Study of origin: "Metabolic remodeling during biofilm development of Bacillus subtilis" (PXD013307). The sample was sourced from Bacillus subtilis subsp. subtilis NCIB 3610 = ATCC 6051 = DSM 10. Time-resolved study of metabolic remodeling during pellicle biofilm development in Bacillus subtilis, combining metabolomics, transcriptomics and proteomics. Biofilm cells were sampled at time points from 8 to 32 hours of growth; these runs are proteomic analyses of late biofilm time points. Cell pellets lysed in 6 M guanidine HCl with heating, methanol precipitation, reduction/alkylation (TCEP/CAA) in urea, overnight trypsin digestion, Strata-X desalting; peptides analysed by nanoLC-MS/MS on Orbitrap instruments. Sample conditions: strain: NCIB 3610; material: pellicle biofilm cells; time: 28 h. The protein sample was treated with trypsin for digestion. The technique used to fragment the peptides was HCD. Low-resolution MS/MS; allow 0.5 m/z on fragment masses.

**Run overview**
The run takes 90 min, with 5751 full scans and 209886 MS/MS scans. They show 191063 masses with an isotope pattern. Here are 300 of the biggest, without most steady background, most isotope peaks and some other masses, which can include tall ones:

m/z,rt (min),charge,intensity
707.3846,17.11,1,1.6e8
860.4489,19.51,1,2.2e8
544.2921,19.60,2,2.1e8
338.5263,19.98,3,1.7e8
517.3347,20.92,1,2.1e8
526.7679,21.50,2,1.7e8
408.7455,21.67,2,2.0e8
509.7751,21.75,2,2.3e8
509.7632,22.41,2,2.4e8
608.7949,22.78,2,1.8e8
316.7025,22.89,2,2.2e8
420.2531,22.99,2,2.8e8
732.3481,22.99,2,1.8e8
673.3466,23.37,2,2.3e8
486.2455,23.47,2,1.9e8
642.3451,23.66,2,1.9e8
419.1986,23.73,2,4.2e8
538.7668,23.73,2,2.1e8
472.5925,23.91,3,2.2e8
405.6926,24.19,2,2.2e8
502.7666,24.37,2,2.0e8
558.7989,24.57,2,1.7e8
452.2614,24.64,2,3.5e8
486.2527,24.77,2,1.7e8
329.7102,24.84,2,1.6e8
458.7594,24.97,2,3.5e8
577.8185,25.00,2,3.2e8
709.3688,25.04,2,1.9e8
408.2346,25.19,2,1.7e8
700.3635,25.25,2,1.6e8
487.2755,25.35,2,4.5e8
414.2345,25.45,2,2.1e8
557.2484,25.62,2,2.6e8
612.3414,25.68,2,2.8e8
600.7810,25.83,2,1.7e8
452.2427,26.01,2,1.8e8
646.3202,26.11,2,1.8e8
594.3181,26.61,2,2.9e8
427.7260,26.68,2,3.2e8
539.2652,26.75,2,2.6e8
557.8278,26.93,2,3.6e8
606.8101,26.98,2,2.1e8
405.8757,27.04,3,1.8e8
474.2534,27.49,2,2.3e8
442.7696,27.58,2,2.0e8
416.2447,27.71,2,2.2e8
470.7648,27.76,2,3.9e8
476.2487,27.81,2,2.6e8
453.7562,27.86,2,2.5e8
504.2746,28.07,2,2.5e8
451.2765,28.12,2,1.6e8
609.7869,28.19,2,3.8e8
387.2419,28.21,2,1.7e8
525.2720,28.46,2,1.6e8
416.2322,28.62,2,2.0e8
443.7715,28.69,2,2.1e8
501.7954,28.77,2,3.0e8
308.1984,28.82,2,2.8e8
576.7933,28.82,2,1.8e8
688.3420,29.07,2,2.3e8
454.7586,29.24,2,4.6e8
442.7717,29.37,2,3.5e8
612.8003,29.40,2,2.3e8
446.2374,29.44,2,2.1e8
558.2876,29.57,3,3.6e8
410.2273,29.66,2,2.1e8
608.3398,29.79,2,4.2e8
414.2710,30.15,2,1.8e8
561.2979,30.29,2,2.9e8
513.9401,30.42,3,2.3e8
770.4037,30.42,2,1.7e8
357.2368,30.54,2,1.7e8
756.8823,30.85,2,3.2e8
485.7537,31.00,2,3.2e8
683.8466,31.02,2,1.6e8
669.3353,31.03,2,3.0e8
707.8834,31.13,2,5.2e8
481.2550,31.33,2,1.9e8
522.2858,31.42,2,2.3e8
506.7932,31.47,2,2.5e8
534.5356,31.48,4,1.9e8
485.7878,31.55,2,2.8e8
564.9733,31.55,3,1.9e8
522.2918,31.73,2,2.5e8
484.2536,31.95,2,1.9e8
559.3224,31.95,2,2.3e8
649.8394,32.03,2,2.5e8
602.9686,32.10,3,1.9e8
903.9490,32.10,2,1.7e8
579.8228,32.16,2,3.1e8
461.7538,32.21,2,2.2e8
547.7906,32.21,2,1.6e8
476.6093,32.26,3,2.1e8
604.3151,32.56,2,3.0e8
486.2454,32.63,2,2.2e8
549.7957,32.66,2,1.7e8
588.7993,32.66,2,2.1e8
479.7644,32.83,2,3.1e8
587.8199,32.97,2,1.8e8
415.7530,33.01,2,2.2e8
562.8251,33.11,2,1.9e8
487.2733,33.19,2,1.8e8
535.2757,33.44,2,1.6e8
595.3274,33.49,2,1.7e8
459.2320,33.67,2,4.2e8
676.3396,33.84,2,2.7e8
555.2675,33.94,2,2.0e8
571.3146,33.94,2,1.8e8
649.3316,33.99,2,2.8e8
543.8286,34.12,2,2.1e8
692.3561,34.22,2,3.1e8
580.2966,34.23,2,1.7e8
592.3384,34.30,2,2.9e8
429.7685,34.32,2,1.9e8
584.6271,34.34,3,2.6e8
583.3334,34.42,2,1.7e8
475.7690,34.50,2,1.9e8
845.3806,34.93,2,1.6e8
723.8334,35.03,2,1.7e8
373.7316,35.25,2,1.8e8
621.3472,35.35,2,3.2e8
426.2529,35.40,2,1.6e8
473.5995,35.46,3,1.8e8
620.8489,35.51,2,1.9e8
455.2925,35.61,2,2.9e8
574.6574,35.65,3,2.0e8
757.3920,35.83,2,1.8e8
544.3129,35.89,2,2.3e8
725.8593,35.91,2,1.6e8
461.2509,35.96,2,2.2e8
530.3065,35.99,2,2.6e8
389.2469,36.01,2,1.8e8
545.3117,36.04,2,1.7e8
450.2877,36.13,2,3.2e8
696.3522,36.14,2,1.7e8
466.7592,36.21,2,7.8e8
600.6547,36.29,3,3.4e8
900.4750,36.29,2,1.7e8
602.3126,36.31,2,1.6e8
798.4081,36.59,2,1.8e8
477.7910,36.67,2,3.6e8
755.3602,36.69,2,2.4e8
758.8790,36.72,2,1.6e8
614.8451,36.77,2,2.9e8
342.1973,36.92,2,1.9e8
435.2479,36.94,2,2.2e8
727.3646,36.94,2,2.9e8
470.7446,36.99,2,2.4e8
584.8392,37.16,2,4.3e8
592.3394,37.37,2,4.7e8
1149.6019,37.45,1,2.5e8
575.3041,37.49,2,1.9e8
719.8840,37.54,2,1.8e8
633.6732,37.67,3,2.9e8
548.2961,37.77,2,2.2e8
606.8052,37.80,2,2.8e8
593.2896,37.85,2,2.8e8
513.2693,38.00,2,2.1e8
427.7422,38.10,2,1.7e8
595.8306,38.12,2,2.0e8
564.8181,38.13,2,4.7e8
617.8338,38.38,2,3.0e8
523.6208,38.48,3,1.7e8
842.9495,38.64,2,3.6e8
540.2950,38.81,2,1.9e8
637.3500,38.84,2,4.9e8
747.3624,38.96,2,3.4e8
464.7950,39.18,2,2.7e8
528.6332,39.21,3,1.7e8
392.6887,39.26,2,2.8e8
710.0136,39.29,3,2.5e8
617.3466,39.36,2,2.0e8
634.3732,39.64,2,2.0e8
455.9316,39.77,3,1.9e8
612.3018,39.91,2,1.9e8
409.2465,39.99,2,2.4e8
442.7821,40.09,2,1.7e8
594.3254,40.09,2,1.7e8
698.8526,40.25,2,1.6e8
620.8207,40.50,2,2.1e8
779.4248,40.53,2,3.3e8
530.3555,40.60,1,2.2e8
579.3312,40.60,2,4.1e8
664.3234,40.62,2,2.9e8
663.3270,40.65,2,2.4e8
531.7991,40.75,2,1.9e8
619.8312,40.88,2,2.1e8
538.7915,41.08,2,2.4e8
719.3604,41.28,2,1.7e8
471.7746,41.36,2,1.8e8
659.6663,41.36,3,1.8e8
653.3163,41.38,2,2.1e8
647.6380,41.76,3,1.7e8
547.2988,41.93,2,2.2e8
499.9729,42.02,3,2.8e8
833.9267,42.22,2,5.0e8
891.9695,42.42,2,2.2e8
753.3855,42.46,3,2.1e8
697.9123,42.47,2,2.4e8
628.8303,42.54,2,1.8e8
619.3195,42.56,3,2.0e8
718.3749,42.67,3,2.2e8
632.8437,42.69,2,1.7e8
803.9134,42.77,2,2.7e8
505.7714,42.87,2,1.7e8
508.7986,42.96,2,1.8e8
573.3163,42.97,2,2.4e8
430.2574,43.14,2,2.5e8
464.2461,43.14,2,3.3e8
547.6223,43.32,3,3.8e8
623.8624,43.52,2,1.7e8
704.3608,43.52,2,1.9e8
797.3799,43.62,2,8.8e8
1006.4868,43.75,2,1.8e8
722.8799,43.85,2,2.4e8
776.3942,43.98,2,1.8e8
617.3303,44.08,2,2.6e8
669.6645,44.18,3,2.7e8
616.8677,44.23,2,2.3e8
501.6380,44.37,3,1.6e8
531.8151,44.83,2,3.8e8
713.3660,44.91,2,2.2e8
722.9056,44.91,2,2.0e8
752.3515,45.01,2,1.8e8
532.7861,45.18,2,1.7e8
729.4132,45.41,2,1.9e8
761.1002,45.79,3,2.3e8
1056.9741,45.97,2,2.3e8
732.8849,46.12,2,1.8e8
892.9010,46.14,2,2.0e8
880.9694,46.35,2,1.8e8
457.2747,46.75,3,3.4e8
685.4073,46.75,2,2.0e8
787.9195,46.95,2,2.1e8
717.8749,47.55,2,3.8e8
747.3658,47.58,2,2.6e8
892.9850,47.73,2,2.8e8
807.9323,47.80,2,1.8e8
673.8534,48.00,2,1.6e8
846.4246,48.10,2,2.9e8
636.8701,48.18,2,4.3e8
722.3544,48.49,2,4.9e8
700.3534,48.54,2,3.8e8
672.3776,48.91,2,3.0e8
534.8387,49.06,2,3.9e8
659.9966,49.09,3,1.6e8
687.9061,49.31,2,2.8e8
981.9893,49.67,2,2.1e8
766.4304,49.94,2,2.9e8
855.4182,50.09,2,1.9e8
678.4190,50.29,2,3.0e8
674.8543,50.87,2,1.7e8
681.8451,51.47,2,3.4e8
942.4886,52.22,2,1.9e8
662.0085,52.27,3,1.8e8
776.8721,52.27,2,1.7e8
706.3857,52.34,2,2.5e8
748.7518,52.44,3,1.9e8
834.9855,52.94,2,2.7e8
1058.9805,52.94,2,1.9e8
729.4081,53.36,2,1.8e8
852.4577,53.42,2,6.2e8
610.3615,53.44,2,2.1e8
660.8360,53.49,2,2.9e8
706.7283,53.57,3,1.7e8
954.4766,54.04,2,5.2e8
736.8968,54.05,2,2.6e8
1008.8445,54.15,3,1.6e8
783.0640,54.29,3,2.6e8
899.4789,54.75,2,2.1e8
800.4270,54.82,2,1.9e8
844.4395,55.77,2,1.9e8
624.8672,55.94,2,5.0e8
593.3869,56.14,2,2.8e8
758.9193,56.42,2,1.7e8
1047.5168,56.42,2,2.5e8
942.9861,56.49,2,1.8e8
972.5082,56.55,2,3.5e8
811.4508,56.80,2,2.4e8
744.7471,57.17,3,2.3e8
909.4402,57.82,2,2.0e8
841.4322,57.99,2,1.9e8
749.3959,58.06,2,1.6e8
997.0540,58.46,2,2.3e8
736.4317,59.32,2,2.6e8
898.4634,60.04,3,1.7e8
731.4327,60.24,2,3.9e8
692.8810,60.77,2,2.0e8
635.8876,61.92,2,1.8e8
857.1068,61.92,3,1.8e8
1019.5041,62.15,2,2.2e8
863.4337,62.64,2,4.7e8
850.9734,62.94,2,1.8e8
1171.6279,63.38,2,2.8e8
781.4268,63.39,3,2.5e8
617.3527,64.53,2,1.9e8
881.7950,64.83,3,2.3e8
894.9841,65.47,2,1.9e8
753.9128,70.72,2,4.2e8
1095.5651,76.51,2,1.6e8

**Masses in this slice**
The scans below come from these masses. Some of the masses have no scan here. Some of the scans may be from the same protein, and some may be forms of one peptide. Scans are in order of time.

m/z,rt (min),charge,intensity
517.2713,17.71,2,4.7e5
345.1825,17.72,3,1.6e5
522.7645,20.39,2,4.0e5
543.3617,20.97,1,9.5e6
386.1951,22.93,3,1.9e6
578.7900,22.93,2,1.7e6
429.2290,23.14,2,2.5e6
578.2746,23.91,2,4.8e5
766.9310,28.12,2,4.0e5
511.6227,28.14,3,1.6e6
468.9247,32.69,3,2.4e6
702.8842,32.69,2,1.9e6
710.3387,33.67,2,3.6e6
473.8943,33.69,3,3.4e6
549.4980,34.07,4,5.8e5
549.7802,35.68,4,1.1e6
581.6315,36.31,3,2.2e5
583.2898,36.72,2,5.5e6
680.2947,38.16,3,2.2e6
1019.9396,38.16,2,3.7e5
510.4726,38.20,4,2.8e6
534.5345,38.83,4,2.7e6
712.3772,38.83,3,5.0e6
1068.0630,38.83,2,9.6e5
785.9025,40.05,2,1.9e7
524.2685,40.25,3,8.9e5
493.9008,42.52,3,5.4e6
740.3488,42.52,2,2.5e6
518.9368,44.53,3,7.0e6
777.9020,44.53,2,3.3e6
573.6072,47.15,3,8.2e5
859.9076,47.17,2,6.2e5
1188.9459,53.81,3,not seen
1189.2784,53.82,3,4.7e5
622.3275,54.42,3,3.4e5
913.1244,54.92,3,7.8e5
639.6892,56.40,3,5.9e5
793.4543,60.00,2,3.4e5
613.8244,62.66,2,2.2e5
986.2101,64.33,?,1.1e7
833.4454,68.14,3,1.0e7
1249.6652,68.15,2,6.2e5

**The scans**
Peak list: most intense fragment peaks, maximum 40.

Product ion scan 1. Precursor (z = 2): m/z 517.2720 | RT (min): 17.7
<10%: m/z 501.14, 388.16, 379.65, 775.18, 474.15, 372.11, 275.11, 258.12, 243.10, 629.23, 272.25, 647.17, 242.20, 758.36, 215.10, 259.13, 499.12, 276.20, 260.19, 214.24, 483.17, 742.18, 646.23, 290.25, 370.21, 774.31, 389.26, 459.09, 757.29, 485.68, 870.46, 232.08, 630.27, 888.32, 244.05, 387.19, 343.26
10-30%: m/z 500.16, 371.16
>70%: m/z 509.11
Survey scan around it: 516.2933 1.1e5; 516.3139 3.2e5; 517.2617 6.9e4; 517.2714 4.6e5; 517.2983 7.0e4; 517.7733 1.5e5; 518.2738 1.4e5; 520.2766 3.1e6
Peak assignments: a2+ at 232.08, b2-H2O+ at 242.20, b2-NH3+ at 243.10, y2-NH3+ at 258.12, y2+ at 275.11, b3-NH3+ or y3-NH3+ at 371.16, b3+ or y3+ at 388.16, b4-H2O+ at 499.12, b4-NH3+ at 500.16, b4-NH3+ isotope at 501.14, precursor-NH3++ at 509.11, b6-NH3+ at 742.18, y6-NH3+ at 757.29, y6+ at 774.31, b7-NH3+ at 870.46, y7-NH3+ at 888.32
ID: QMQEELKK
Est. probability: 0.95
Next best: -
Protein: Sec translocon accessory complex subunit YrbF (yrbF, O32052)

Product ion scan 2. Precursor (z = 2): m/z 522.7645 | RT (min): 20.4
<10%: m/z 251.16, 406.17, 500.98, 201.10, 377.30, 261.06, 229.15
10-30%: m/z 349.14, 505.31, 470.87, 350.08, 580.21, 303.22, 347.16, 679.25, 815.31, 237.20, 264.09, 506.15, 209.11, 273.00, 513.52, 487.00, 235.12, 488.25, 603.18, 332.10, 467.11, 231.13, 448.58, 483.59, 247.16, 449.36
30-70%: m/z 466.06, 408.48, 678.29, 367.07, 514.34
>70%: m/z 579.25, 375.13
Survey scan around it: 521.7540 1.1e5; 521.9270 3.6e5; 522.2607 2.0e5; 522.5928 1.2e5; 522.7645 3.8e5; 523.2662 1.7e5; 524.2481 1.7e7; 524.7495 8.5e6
Peak assignments: y3+ at 303.22, b3-H2O+ at 349.14, b3+ at 367.07, y7++ at 408.48, y4+ or b4+ at 466.06, y5+ at 579.25, y5+ isotope at 580.21, y6+ at 678.29, y6+ isotope at 679.25, y7+ at 815.31
ID: NDHVLYGAR
Est. probability: 0.99
Next best: -
Protein: Asparagine synthetase [glutamine-hydrolyzing] 1 (asnB, P54420)

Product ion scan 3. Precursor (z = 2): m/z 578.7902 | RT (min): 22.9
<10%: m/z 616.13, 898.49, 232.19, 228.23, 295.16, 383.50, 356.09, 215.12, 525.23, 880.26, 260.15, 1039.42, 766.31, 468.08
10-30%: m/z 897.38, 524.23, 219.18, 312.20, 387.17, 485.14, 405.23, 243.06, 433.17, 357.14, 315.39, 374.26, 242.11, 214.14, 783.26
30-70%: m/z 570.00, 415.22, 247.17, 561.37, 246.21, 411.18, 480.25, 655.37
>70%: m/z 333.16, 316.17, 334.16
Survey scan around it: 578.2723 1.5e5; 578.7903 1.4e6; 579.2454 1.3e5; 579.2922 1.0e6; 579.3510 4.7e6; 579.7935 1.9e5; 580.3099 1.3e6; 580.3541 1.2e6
Peak assignments: a2+ at 232.19, b2-H2O+ at 242.11, b2-NH3+ at 243.06, b2+ at 260.15, y2-NH3+ at 295.16, y2+ at 312.20, b3-H2O+ at 356.09, b3-NH3+ at 357.14, b3+ at 374.26, y3+ at 411.18, b4-NH3+ at 485.14, y4+ at 524.23, y4+ isotope at 525.23, precursor-H2O++ at 570.00, b5-NH3+ at 616.13, y5+ at 655.37, y6-NH3+ at 766.31, y6+ at 783.26, y7-NH3+ at 880.26, y7+ at 897.38, y7+ isotope at 898.49
ID: QMNQMIVHR
Est. probability: 0.99
Next best: -
Protein: Asparagine synthetase [glutamine-hydrolyzing] 1 (asnB, P54420)

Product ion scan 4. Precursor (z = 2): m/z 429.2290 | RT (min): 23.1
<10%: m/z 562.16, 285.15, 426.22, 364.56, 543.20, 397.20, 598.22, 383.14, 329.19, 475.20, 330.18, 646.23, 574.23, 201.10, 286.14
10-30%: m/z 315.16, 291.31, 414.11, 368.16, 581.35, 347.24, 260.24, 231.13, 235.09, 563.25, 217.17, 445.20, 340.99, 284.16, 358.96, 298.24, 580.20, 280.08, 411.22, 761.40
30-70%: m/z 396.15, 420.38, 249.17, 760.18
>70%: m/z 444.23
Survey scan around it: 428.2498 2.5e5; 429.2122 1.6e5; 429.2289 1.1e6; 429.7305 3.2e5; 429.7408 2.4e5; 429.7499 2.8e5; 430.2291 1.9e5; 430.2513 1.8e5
Peak assignments: a2+ at 249.17, y2+ at 260.24, y5++ at 291.31, y3-H2O+ at 329.19, y3+ at 347.24, b3-H2O+ at 396.15, b3-H2O+ isotope at 397.20, b3+ at 414.11, precursor-H2O++ at 420.38, y4+ at 444.23, y4+ isotope at 445.20, b5-H2O+ at 580.20, y5+ at 581.35, b5+ at 598.22
ID: EFHPSLK
Est. probability: 0.95
Next best: -
Protein: Asparagine synthetase [glutamine-hydrolyzing] 1 (asnB, P54420)

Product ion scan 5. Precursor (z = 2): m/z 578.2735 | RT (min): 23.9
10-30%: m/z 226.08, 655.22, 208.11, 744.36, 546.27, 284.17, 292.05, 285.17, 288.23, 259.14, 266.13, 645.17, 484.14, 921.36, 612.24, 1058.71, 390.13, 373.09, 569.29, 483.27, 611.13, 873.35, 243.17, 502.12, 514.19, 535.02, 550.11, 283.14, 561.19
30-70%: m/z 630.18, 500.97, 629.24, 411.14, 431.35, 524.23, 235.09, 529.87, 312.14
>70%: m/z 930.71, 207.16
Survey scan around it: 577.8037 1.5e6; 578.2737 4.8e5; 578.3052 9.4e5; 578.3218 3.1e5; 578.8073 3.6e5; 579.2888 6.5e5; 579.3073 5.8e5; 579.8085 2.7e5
Against scan 3, the neutral mass is about 1.03 Da lighter. Recurring here: scan 3's y2+, y3+, y4+ and y5+.
Peak assignments: b2+ at 259.14, y2+ at 312.14, b3+ at 373.09, y3+ at 411.14, b4-NH3+ at 484.14, b4+ at 500.97, b4+ isotope at 502.12, y4+ at 524.23, precursor-H2O++ at 569.29, y5+ at 655.22
ID: (pyro)-QM(ox)NQMIVHR
Est. probability: 0.99
Next best: -
Protein: Asparagine synthetase [glutamine-hydrolyzing] 1 (asnB, P54420)

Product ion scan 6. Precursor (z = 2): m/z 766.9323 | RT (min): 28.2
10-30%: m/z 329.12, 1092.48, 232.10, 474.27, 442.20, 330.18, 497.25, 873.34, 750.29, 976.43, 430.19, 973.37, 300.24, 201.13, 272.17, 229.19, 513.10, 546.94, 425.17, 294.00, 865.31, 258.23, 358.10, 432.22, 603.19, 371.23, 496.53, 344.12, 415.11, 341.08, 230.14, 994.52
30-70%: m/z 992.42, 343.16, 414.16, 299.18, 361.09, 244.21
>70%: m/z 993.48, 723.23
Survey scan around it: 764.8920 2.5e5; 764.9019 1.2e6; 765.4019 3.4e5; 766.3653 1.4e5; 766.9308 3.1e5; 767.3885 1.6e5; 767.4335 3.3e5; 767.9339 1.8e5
Peak assignments: a3+ at 244.21, b3+ at 272.17, b4+ at 329.12, a5+ at 414.16, b5+ at 442.20, y8+ at 992.42
ID: AAEGIVPEHVLNRK
Est. probability: 0.90
Next best: -
Protein: Asparagine synthetase [glutamine-hydrolyzing] 1 (asnB, P54420)

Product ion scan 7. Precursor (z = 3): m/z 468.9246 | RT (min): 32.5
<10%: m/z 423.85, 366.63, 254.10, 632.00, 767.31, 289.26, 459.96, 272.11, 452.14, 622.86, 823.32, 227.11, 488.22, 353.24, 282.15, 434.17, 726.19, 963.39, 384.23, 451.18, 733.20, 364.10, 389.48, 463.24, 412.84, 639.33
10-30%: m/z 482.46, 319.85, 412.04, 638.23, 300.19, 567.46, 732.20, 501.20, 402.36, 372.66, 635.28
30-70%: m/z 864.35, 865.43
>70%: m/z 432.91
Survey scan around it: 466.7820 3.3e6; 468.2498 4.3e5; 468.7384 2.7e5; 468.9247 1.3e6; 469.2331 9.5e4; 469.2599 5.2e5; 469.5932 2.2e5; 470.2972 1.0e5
Peak assignments: b3-H2O+ at 254.10, b7++ or y5++ at 319.85, y7-H2O++ at 423.85, y7++ at 432.91, y8++ at 482.46, y4+ at 501.20, y10++ at 567.46, y11-H2O++ at 622.86, y11++ at 632.00, y5+ or b7+ at 638.23, y7+ at 864.35, y7+ isotope at 865.43, y8+ at 963.39
ID: AAEGIVPEHVLNR
Est. probability: 0.99
Next best: -
Protein: Asparagine synthetase [glutamine-hydrolyzing] 1 (asnB, P54420)

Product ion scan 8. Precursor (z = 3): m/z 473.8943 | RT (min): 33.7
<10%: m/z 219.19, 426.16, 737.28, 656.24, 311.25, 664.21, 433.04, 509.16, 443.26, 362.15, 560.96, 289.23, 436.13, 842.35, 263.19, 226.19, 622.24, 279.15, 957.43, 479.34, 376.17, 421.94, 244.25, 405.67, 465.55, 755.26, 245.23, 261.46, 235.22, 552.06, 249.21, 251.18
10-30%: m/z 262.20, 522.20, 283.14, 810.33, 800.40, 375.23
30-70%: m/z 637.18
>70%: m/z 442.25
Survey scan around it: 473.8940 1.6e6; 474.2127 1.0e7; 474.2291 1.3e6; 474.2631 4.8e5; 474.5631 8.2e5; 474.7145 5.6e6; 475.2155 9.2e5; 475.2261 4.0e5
Peak assignments: b3-NH3+ at 283.14, y7++ at 421.94, y3-NH3+ at 426.16, y8++ at 479.34, y5+ at 656.24, y6+ at 755.26, y7+ at 842.35, y8+ at 957.43
ID: DAIYDSVNVHMR
Est. probability: 0.90
Next best: -
Protein: Asparagine synthetase [glutamine-hydrolyzing] 1 (asnB, P54420)

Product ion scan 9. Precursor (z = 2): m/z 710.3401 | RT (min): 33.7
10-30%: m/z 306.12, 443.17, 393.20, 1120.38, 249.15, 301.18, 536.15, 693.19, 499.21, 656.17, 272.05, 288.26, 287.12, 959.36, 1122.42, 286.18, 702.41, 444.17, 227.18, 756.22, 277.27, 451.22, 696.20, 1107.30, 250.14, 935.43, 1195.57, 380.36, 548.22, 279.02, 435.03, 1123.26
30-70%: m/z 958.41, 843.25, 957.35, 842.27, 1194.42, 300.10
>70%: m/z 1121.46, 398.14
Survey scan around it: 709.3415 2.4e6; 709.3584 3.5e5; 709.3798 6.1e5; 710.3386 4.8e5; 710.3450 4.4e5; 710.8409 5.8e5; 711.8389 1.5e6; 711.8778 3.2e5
The same neutral mass as scan 8, at another charge and at about the same time. Shared peaks include that scan's y5+, y7+ and y8+.
Peak assignments: a3+ at 272.05, b3+ at 300.10, y2+ at 306.12, a4+ at 435.03, y3+ at 443.17, y5+ at 656.17, y7+ at 842.27, y8+ at 957.35, y9+ at 1120.38
ID: DAIYDSVNVHMR
Est. probability: 0.99
Next best: -
Protein: Asparagine synthetase [glutamine-hydrolyzing] 1 (asnB, P54420)

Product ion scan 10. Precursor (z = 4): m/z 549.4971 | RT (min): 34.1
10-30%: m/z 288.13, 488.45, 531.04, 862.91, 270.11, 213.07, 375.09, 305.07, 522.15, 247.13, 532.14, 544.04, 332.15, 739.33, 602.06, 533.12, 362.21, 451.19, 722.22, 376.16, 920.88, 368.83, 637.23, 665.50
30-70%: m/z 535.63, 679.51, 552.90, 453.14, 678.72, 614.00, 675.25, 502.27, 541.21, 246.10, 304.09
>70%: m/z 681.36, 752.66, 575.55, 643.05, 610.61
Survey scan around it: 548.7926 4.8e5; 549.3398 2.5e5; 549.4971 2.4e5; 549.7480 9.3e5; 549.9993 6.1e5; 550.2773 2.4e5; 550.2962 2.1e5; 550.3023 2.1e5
Peak assignments: b3+ at 270.11, y11+++ or b12+++ at 453.14, y8++ or b9++ at 488.45, y12+++ at 502.27, y9++ at 552.90, y14+++ at 575.55, y10++ or b11++ at 610.61, y15+++ at 614.00, y16+++ at 643.05, y11++ at 678.72, y17+++ at 681.36, y6+ at 739.33, y12++ at 752.66
ID: GPDSDGYFHDEHVGFGFRR
Est. probability: 0.99
Next best: -
Protein: Asparagine synthetase [glutamine-hydrolyzing] 1 (asnB, P54420)

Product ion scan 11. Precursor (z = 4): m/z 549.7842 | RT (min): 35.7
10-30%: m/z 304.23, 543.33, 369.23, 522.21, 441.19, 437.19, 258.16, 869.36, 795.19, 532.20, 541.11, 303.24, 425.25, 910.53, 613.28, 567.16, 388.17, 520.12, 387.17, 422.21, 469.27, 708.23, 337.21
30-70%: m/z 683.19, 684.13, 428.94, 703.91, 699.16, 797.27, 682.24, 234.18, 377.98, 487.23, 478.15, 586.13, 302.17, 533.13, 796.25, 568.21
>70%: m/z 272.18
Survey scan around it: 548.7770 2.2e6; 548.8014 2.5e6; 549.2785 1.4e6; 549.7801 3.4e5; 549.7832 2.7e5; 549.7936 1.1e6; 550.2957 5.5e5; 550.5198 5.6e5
Peak assignments: y2+ at 234.18, b4+ at 388.17, b5-H2O+ at 469.27, y4+ at 478.15, b5+ at 487.23, b6+ at 586.13, y14++ at 699.16
ID: KGDSVVTIGGLHGT(-h2o)VDSIDESK
Est. probability: 0.15
Next best: KGDSVVTIGGLHGTVDS(-h2o)IDESK (0.10); KGDSVVTIGGLHGTVD(-h2o)SIDESK (0.10)
Protein: Sec translocon accessory complex subunit YrbF (yrbF, O32052), if the peptide is right

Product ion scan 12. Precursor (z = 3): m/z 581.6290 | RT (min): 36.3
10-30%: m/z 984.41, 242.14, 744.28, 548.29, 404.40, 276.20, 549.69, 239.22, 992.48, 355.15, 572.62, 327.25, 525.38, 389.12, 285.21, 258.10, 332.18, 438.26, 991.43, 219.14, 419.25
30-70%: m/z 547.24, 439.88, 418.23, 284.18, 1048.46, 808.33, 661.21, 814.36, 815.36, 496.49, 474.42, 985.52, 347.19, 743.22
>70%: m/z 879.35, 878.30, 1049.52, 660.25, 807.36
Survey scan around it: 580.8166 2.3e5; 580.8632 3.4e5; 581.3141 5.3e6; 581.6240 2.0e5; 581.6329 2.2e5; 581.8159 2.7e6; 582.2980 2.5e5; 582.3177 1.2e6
Peak assignments: y2-H2O+ at 258.10, y2+ at 276.20, y3+ at 404.40, y9++ at 525.38, y14++ at 814.36, y7+ at 879.35, y8+ at 992.48, y9+ at 1049.52
ID: DGKETYGLFKEAQTR
Est. probability: 0.90
Next best: -
Protein: DNA topoisomerase (J5227_19815, A0A8I2BAG8)

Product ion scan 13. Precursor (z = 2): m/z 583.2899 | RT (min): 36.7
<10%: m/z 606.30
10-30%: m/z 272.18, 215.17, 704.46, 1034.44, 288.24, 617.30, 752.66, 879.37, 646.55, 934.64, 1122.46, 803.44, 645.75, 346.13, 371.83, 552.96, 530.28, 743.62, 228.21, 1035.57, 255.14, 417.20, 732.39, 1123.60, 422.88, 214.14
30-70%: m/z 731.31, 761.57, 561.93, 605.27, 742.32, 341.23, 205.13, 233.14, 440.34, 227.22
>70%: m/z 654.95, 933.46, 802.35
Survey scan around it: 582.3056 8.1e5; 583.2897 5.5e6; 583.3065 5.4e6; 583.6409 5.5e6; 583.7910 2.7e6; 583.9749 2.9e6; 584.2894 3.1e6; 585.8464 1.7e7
Peak assignments: a2+ at 205.13, b2-H2O+ at 215.17, b2+ at 233.14, y2+ at 288.24, b3-H2O+ at 346.13, y3+ at 417.20, y4+ at 530.28, y5+ at 617.30, y6+ at 731.31, y6+ isotope at 732.39, y7+ at 802.35, y7+ isotope at 803.44, y8+ at 933.46, y8+ isotope at 934.64, y9+ at 1034.44, y9+ isotope at 1035.57
ID: MTMANSLELR
Est. probability: 0.99
Next best: -
Protein: Asparagine synthetase [glutamine-hydrolyzing] 1 (asnB, P54420)

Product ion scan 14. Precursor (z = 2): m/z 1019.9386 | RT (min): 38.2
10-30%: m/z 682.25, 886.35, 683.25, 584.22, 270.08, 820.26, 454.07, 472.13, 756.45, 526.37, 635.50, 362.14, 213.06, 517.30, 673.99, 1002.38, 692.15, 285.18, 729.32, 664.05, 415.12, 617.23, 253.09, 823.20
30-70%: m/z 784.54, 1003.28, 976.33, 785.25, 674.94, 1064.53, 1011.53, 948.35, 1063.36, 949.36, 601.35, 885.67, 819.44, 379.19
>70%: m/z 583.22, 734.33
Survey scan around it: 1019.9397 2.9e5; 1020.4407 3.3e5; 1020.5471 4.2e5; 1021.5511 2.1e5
Peak assignments: b3+ at 270.08, y3-NH3+ at 362.14, y3+ at 379.19, b5-H2O+ at 454.07, b5+ at 472.13, y4+ at 526.37, y5+ at 583.22, y5+ isotope at 584.22, y6+ at 682.25, b7+ at 692.15, y13++ at 784.54, y7+ at 819.44, y15++ at 885.67, y8+ at 948.35, b9+ at 976.33, y9+ at 1063.36
ID: GPDSDGYFHDEHVGFGFR
Est. probability: 0.99
Next best: -
Protein: Asparagine synthetase [glutamine-hydrolyzing] 1 (asnB, P54420)

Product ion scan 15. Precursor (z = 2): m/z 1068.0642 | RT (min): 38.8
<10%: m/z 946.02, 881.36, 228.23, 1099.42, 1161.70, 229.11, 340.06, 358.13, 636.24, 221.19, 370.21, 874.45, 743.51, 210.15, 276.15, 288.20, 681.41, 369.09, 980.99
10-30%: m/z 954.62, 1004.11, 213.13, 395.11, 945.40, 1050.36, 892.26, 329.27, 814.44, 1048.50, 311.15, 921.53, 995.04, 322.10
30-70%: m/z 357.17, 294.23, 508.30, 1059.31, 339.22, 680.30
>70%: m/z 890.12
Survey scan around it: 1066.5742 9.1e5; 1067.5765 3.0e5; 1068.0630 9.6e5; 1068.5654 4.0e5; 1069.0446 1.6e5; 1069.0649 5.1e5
Peak assignments: b2-H2O+ at 210.15, b2+ at 228.23, y2-H2O+ at 276.15, y2+ at 294.23, a3+ at 329.27, b3-H2O+ at 339.22, b3+ at 357.17, b3+ isotope at 358.13, y3+ at 395.11, y4+ at 508.30, y6+ at 680.30, y6+ isotope at 681.41, b15++ at 814.44, y8-H2O+ at 874.45, y16++ at 890.12, y8+ at 892.26, b17++ at 921.53, y17-H2O++ at 945.40, y17++ at 954.62, b18++ or y18-H2O++ at 995.04, y18++ at 1004.11, y9+ at 1048.50, precursor-H2O++ at 1059.31, y10+ at 1161.70
ID: KVEPGSQFTIRPDGDITFK
Est. probability: 0.99
Next best: -
Protein: Asparagine synthetase [glutamine-hydrolyzing] 1 (asnB, P54420)

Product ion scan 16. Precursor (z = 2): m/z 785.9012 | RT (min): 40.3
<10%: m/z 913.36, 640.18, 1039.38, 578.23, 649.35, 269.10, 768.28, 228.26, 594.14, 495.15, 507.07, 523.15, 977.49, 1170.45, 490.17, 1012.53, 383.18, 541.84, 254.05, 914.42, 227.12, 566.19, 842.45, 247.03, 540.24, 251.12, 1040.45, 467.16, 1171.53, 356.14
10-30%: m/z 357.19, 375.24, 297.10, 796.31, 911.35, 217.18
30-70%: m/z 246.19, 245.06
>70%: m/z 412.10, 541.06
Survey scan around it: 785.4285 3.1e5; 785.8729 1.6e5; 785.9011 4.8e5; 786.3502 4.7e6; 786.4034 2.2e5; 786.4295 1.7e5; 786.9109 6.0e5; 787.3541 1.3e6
Peak assignments: a2+ at 217.18, b2-H2O+ at 227.12, b2+ at 245.06, a4+ at 467.16, b4+ at 495.15, b10++ at 540.24, a5+ at 566.19, b5+ at 594.14, y9+ at 977.49
ID: MLLHVAAVM(ox)PEGMR
Est. probability: 0.85
Next best: MLLHVAAVMPEGM(ox)R (0.05)
Protein: Asparagine synthetase [glutamine-hydrolyzing] 1 (asnB, P54420)

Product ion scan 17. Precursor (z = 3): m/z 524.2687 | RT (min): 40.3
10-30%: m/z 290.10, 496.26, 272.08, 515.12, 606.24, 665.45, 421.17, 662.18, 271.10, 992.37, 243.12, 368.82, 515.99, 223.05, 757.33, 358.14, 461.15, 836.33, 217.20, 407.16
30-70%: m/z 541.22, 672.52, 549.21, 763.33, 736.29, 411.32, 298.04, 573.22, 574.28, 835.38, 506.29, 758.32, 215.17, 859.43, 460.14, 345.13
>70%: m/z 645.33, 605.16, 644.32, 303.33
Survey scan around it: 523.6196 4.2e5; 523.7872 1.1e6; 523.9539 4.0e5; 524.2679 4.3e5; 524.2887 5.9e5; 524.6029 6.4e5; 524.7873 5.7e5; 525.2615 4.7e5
Peak assignments: b5++ at 298.04, b3+ at 358.14, b7++ or y6++ at 368.82, y5+ at 605.16, y5+ isotope at 606.24, y6+ or b7+ at 736.29, b8+ or y7+ at 835.38
ID: MLLHVAAVMPEGM(ox)R
Est. probability: 0.85
Next best: -
Protein: Asparagine synthetase [glutamine-hydrolyzing] 1 (asnB, P54420)

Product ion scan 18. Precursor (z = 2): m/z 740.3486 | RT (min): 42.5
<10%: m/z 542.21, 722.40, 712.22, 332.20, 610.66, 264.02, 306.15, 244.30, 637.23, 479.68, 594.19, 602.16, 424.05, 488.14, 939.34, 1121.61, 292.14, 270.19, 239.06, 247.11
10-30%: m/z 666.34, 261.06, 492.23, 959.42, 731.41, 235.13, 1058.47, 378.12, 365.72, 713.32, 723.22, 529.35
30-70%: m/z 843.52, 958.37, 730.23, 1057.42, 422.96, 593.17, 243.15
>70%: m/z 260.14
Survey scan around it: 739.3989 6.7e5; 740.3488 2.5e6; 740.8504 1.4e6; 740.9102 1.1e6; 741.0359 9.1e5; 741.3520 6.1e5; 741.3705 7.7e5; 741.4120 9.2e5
Peak assignments: b2-NH3+ at 243.15, b2+ at 260.14, y2+ at 306.15, y5++ at 365.72, b3+ at 422.96, b3+ isotope at 424.05, y7++ at 479.68, y3+ at 492.23, y8++ at 529.35, y4+ at 593.17, y4+ isotope at 594.19, y9++ at 610.66, b5+ at 637.23, y5-H2O+ at 712.22, y5-NH3+ at 713.32, y5+ at 730.23, y6+ at 843.52, y7+ at 958.37, y7+ isotope at 959.42, y8+ at 1057.42, y8+ isotope at 1058.47
ID: MQYVDIHTWMR
Est. probability: 0.99
Next best: -
Protein: Asparagine synthetase [glutamine-hydrolyzing] 1 (asnB, P54420)

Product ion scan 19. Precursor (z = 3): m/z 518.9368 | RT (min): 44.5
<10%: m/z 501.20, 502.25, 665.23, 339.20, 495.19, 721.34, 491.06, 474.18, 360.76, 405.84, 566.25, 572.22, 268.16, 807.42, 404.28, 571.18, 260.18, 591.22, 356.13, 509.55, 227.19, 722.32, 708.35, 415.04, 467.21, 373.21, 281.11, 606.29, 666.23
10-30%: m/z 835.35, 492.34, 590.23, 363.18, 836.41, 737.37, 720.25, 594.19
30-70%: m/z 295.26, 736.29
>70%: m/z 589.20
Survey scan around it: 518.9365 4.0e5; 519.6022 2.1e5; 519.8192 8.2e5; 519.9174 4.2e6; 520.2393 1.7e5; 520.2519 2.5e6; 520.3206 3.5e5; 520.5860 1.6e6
Peak assignments: y5++ at 295.26, y3+ at 363.18, y4-H2O+ at 474.18, y4+ at 492.34, b4+ at 495.19, y5-H2O+ at 571.18, y5-NH3+ at 572.22, y5+ at 589.20, y5+ isotope at 590.23, b5+ at 594.19, b6+ at 665.23, b6+ isotope at 666.23, y6+ at 720.25, b7+ at 736.29, b7+ isotope at 737.37, b8+ at 835.35, b8+ isotope at 836.41
ID: MLLHVAAVMPEGMR
Est. probability: 0.99
Next best: -
Protein: Asparagine synthetase [glutamine-hydrolyzing] 1 (asnB, P54420)

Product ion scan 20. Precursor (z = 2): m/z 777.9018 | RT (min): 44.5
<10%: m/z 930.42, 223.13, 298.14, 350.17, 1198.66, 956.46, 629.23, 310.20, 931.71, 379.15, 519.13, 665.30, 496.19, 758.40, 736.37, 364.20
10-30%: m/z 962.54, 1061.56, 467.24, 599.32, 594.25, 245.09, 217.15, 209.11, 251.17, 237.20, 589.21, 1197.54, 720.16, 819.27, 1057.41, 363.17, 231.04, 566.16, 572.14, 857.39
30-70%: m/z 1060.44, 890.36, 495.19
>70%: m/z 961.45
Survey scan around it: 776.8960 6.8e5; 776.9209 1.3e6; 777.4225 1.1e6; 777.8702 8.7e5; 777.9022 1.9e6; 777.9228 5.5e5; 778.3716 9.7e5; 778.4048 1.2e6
The same neutral mass as scan 19, in a different charge state and at about the same time. Shared peaks include scan 19's b4+, b5+, b6+, b7+, y3+, y5+ and y6+.
Peak assignments: a2+ at 217.15, b2+ at 245.09, y3+ at 363.17, a4+ at 467.24, b4+ at 495.19, b4+ isotope at 496.19, y5-NH3+ at 572.14, y5+ at 589.21, b5+ at 594.25, y11++ at 599.32, b6+ at 665.30, y6+ at 720.16, b7+ at 736.37, y7+ at 819.27, y8+ at 890.36, y9+ at 961.45, y9+ isotope at 962.54, y10+ at 1060.44, y10+ isotope at 1061.56, y11+ at 1197.54, y11+ isotope at 1198.66
ID: MLLHVAAVMPEGMR
Est. probability: 0.99
Next best: -
Protein: Asparagine synthetase [glutamine-hydrolyzing] 1 (asnB, P54420)

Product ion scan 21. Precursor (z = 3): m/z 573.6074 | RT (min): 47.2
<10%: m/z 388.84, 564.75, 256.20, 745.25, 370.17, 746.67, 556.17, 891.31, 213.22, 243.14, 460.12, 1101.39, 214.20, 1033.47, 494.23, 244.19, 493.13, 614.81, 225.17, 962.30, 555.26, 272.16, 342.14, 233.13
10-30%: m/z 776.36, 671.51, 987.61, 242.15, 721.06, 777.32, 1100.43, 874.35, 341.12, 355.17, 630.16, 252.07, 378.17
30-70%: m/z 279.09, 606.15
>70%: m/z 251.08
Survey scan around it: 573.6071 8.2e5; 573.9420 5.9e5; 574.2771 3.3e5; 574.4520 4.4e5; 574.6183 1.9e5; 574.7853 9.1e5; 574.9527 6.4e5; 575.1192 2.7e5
Peak assignments: a2+ at 251.08, b2+ at 279.09, b3+ at 378.17, y4+ at 493.13, y8++ at 494.23, y10++ at 614.81, y5+ at 630.16, y11++ at 671.51, y12++ at 721.06, y6+ at 745.25, y7+ at 874.35, y9+ at 1100.43, y9+ isotope at 1101.39
ID: DYVLQLLEDHC(cam)ADK
Est. probability: 0.99
Next best: -
Protein: Asparagine synthetase [glutamine-hydrolyzing] 1 (asnB, P54420)

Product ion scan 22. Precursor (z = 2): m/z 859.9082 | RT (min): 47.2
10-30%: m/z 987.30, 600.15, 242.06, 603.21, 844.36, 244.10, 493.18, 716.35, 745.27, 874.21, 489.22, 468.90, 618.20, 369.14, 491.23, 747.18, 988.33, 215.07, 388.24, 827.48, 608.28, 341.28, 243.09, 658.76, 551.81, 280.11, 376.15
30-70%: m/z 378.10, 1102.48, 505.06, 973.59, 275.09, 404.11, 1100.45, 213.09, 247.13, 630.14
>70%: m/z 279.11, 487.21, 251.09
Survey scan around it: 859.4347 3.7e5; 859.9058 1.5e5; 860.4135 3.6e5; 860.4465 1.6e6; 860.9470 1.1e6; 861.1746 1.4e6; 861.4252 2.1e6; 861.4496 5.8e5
The same neutral mass as scan 21, in a different charge state and at about the same time. The peaks in common include scan 21's b2+, b3+, y4+, y5+, y6+, y7+ and y9+.
Peak assignments: y2-H2O+ at 244.10, a2+ at 251.09, b2+ at 279.11, b3+ at 378.10, b4+ at 491.23, y4+ at 493.18, y5+ at 630.14, y6+ at 745.27, b7-H2O+ at 827.48, y7+ at 874.21, y8+ at 987.30, y8+ isotope at 988.33, y9+ at 1100.45
ID: DYVLQLLEDHC(cam)ADK
Est. probability: 0.99
Next best: -
Protein: Asparagine synthetase [glutamine-hydrolyzing] 1 (asnB, P54420)

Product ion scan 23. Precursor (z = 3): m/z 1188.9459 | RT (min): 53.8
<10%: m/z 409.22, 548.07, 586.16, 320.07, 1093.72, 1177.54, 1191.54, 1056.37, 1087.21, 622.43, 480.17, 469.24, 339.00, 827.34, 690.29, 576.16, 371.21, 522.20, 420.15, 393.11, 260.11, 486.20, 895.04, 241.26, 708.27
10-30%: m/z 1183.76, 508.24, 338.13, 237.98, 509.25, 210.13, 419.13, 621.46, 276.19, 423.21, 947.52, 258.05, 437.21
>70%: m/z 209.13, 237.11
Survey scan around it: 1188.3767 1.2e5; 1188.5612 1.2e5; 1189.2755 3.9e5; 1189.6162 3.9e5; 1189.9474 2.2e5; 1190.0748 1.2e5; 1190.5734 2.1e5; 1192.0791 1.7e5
Peak assignments: a2+ at 209.13, b2+ at 237.11, b3-H2O+ at 320.07, b3+ at 338.13, a4+ at 409.22, b4-H2O+ at 419.13, b4-H2O+ isotope at 420.15, b4+ at 437.21, a5+ at 480.17, b5+ at 508.24, b6+ at 621.46, b6+ isotope at 622.43, b7+ at 708.27, y18++ at 1093.72
ID: HVTVALSGEGADELFGGYNIYREPLSLKPFER
Est. probability: 0.90
Next best: -
Protein: Asparagine synthetase [glutamine-hydrolyzing] 1 (asnB, P54420)

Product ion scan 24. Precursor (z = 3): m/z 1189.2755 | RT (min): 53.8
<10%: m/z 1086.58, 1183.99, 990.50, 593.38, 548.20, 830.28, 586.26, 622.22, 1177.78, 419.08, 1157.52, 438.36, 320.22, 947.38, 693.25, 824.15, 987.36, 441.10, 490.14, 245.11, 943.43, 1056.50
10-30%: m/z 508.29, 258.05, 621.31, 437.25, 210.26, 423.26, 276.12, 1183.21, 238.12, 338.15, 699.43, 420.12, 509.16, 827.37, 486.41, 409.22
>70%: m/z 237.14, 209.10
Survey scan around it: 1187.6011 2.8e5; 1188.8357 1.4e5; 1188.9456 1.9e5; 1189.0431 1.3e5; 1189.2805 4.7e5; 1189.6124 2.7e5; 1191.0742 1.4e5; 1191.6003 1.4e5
Peak assignments: a2+ at 209.10, b2+ at 237.14, b3-H2O+ at 320.22, b3+ at 338.15, a4+ at 409.22, b4+ at 437.25, b5+ at 508.29, y4+ at 548.20, a6+ at 593.38, b6+ at 621.31, b6+ isotope at 622.22, b23+++ at 827.37, y9+ at 1086.58, precursor-H2O+++ at 1183.21
ID: HVTVALSGEGADELFGGYNIYREPLSLKPFER as its M+1 isotope
Est. probability: 0.50
Next best: HVTVALSGEGADELFGGYN(deam)IYREPLSLKPFER (0.40)
Protein: Asparagine synthetase [glutamine-hydrolyzing] 1 (asnB, P54420)

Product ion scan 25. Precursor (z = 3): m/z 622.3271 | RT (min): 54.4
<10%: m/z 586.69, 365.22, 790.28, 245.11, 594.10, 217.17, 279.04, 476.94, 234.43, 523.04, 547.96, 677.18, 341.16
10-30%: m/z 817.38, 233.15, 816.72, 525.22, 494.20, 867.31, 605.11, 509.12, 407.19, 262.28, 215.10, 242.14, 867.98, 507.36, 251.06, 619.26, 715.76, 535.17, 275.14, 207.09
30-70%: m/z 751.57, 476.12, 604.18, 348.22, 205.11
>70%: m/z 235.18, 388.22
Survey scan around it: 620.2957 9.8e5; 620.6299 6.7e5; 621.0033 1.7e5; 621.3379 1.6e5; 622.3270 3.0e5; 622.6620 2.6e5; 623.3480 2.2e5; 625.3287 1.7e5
Peak assignments: a2+ at 205.11, b2-H2O+ at 215.10, b2+ at 233.15, y2-NH3+ at 245.11, y2+ at 262.28, a4+ at 407.19, y8++ at 494.20, y5+ or b6-NH3+ at 619.26, y13++ at 751.57, y14++ at 817.38
ID: MTMANSLELRVPFLDK
Est. probability: 0.90
Next best: -
Protein: Asparagine synthetase [glutamine-hydrolyzing] 1 (asnB, P54420)

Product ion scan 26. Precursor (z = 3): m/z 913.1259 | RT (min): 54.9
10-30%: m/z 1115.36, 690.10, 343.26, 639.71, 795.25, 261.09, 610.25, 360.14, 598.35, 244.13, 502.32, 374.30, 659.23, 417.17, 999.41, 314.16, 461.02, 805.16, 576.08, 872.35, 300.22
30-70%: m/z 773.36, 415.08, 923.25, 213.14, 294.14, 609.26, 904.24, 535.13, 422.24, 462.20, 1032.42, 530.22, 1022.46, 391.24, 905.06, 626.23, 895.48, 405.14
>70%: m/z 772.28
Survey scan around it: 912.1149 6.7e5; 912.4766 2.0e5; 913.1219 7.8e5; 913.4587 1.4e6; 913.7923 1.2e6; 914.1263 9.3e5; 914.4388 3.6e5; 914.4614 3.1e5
Peak assignments: b2+ at 213.14, b3+ at 360.14, y3+ at 391.24, b4+ at 417.17, y4+ at 462.20, a5+ at 502.32, b5+ at 530.22, y5+ at 609.26, b12-H2O++ at 690.10, y6+ or y13++ at 772.28, y8+ at 999.41
ID: DPFGIKPLYYTTINDQVYFASER
Est. probability: 0.90
Next best: -
Protein: Asparagine synthetase [glutamine-hydrolyzing] 1 (asnB, P54420)

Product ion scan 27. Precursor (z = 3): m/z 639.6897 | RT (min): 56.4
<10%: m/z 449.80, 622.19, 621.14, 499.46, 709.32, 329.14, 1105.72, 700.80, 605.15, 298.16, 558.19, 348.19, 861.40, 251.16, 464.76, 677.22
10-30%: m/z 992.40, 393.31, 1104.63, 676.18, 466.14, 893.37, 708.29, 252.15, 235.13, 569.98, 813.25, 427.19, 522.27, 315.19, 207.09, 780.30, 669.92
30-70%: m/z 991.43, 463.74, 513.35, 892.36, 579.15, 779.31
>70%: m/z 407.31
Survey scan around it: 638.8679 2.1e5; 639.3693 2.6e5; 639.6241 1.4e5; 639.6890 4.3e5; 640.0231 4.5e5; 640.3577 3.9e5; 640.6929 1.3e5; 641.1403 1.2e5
Peak assignments: none made
ID: no peptide assigned

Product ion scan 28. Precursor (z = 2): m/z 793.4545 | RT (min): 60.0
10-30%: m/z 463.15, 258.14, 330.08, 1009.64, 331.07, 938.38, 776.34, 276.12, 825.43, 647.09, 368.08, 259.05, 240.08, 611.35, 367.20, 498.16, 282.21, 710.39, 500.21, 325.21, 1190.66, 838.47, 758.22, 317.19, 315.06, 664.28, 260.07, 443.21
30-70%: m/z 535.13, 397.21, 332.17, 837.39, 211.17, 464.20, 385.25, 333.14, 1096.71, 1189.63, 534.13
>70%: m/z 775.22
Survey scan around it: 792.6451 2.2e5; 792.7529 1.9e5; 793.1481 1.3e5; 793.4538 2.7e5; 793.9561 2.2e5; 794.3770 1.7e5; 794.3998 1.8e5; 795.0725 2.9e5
Peak assignments: b2+ at 211.17, b3+ at 282.21, y3+ at 317.19, b4+ at 397.21, y4+ at 464.20, y7+ at 837.39, y7+ isotope at 838.47, y11+ at 1189.63, y11+ isotope at 1190.66
ID: PLADPAAIPLYFVAK
Est. probability: 0.85
Next best: -
Protein: Asparagine synthetase [glutamine-hydrolyzing] 1 (asnB, P54420)

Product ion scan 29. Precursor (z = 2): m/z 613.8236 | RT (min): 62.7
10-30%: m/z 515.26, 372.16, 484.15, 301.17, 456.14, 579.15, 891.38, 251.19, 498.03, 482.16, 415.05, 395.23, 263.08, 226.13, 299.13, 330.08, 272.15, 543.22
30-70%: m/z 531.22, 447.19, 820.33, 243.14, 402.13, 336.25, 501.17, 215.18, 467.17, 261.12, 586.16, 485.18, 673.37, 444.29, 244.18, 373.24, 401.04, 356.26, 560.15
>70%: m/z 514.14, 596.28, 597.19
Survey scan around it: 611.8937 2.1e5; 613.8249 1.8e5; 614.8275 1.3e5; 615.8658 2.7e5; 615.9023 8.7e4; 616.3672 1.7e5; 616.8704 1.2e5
Peak assignments: y2-H2O+ at 243.14, y2+ at 261.12, b3+ at 336.25, y3+ at 447.19, y4-NH3+ at 543.22, y4+ at 560.15, y5+ at 673.37, y6+ at 820.33, y7+ at 891.38
ID: GMFAFLIWNK
Est. probability: 0.99
Next best: -
Protein: Asparagine synthetase [glutamine-hydrolyzing] 1 (asnB, P54420)

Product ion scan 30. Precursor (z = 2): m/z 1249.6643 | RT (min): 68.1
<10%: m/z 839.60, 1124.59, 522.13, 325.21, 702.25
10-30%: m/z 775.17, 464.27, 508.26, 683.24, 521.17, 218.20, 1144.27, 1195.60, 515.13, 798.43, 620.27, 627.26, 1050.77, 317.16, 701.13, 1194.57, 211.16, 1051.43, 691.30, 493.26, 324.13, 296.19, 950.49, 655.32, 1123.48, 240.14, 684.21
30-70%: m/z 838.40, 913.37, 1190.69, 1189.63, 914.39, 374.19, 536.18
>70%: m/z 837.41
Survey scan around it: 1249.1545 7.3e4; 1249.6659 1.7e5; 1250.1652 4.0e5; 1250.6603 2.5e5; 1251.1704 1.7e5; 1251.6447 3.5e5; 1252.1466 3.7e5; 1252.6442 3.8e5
Against scan 28, this peptide measures about 912.42 Da heavier. Recurring here: that scan's y3+, y4+, y7+ and y11+. Moved by the same mass: that scan's b2+ to 1123.48 (b9+ here), b3+ to 1194.57 (b10+ here).
Peak assignments: y2+ at 218.20, y3+ at 317.16, y4+ at 464.27, a4+ at 508.26, b4+ at 536.18, y5+ at 627.26, a5+ at 655.32, b5+ at 683.24, b5+ isotope at 684.21, b6+ at 798.43, y7+ at 837.41, y7+ isotope at 838.40, b7+ at 913.37, b7+ isotope at 914.39, y8+ at 950.49, y19++ at 1050.77, b9+ at 1123.48, b9+ isotope at 1124.59, y11+ at 1189.63, b10+ at 1194.57
ID: IVWHFDDPLADPAAIPLYFVAK
Est. probability: 0.99
Next best: -
Protein: Asparagine synthetase [glutamine-hydrolyzing] 1 (asnB, P54420)

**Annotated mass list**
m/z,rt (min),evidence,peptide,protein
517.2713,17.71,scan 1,QMQEELKK,yrbF
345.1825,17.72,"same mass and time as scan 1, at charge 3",QMQEELKK,yrbF
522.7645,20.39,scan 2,NDHVLYGAR,asnB
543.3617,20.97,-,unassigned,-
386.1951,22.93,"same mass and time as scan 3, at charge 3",QMNQMIVHR,asnB
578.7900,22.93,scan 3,QMNQMIVHR,asnB
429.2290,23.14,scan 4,EFHPSLK,asnB
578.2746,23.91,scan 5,(pyro)-QM(ox)NQMIVHR,asnB
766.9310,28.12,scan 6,AAEGIVPEHVLNRK,asnB
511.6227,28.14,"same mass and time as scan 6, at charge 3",AAEGIVPEHVLNRK,asnB
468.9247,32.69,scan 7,AAEGIVPEHVLNR,asnB
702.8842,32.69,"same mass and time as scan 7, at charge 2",AAEGIVPEHVLNR,asnB
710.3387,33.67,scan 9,DAIYDSVNVHMR,asnB
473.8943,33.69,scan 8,DAIYDSVNVHMR,asnB
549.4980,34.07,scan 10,GPDSDGYFHDEHVGFGFRR,asnB
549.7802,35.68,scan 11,KGDSVVTIGGLHGT(-h2o)VDSIDESK (only a guess),"yrbF, if the peptide is right"
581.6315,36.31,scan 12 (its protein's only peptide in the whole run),DGKETYGLFKEAQTR,DNA topoisomerase (A0A8I2BAG8) (rests on one peptide)
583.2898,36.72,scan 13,MTMANSLELR,asnB
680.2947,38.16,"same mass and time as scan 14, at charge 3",GPDSDGYFHDEHVGFGFR,asnB
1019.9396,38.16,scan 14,GPDSDGYFHDEHVGFGFR,asnB
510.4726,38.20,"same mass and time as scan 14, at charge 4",GPDSDGYFHDEHVGFGFR,asnB
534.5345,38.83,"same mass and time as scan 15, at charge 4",KVEPGSQFTIRPDGDITFK,asnB
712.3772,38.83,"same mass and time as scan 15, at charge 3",KVEPGSQFTIRPDGDITFK,asnB
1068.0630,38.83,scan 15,KVEPGSQFTIRPDGDITFK,asnB
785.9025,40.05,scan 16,MLLHVAAVM(ox)PEGMR (site uncertain),asnB
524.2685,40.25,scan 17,MLLHVAAVMPEGM(ox)R,asnB
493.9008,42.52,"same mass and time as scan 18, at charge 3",MQYVDIHTWMR,asnB
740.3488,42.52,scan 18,MQYVDIHTWMR,asnB
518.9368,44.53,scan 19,MLLHVAAVMPEGMR,asnB
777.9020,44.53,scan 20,MLLHVAAVMPEGMR,asnB
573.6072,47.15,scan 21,DYVLQLLEDHC(cam)ADK,asnB
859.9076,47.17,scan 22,DYVLQLLEDHC(cam)ADK,asnB
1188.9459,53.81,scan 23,HVTVALSGEGADELFGGYNIYREPLSLKPFER,asnB
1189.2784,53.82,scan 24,HVTVALSGEGADELFGGYNIYREPLSLKPFER as its M+1 isotope (uncertain),asnB
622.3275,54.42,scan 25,MTMANSLELRVPFLDK,asnB
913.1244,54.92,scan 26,DPFGIKPLYYTTINDQVYFASER,asnB
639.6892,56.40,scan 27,unassigned,-
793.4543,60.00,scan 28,PLADPAAIPLYFVAK,asnB
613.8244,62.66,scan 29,GMFAFLIWNK,asnB
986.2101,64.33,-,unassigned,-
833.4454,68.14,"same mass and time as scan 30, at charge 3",IVWHFDDPLADPAAIPLYFVAK,asnB
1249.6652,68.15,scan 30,IVWHFDDPLADPAAIPLYFVAK,asnB

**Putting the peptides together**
- Scans 2, 3, 4, 5, 6, 7, 8, 9, 10, 13, 14, 15, 16, 17, 18, 19, 20, 21, 22, 23, 24, 25, 26, 28, 29 and 30: 19 peptides of Asparagine synthetase [glutamine-hydrolyzing] 1 (asnB, P54420). These scans cover residues 25-52, 123-164, 202-220, 243-254, 278-284, 329-350, 355-386, 394-407, 468-478, 488-503, 530-543 and 579-592 of its 632 residues.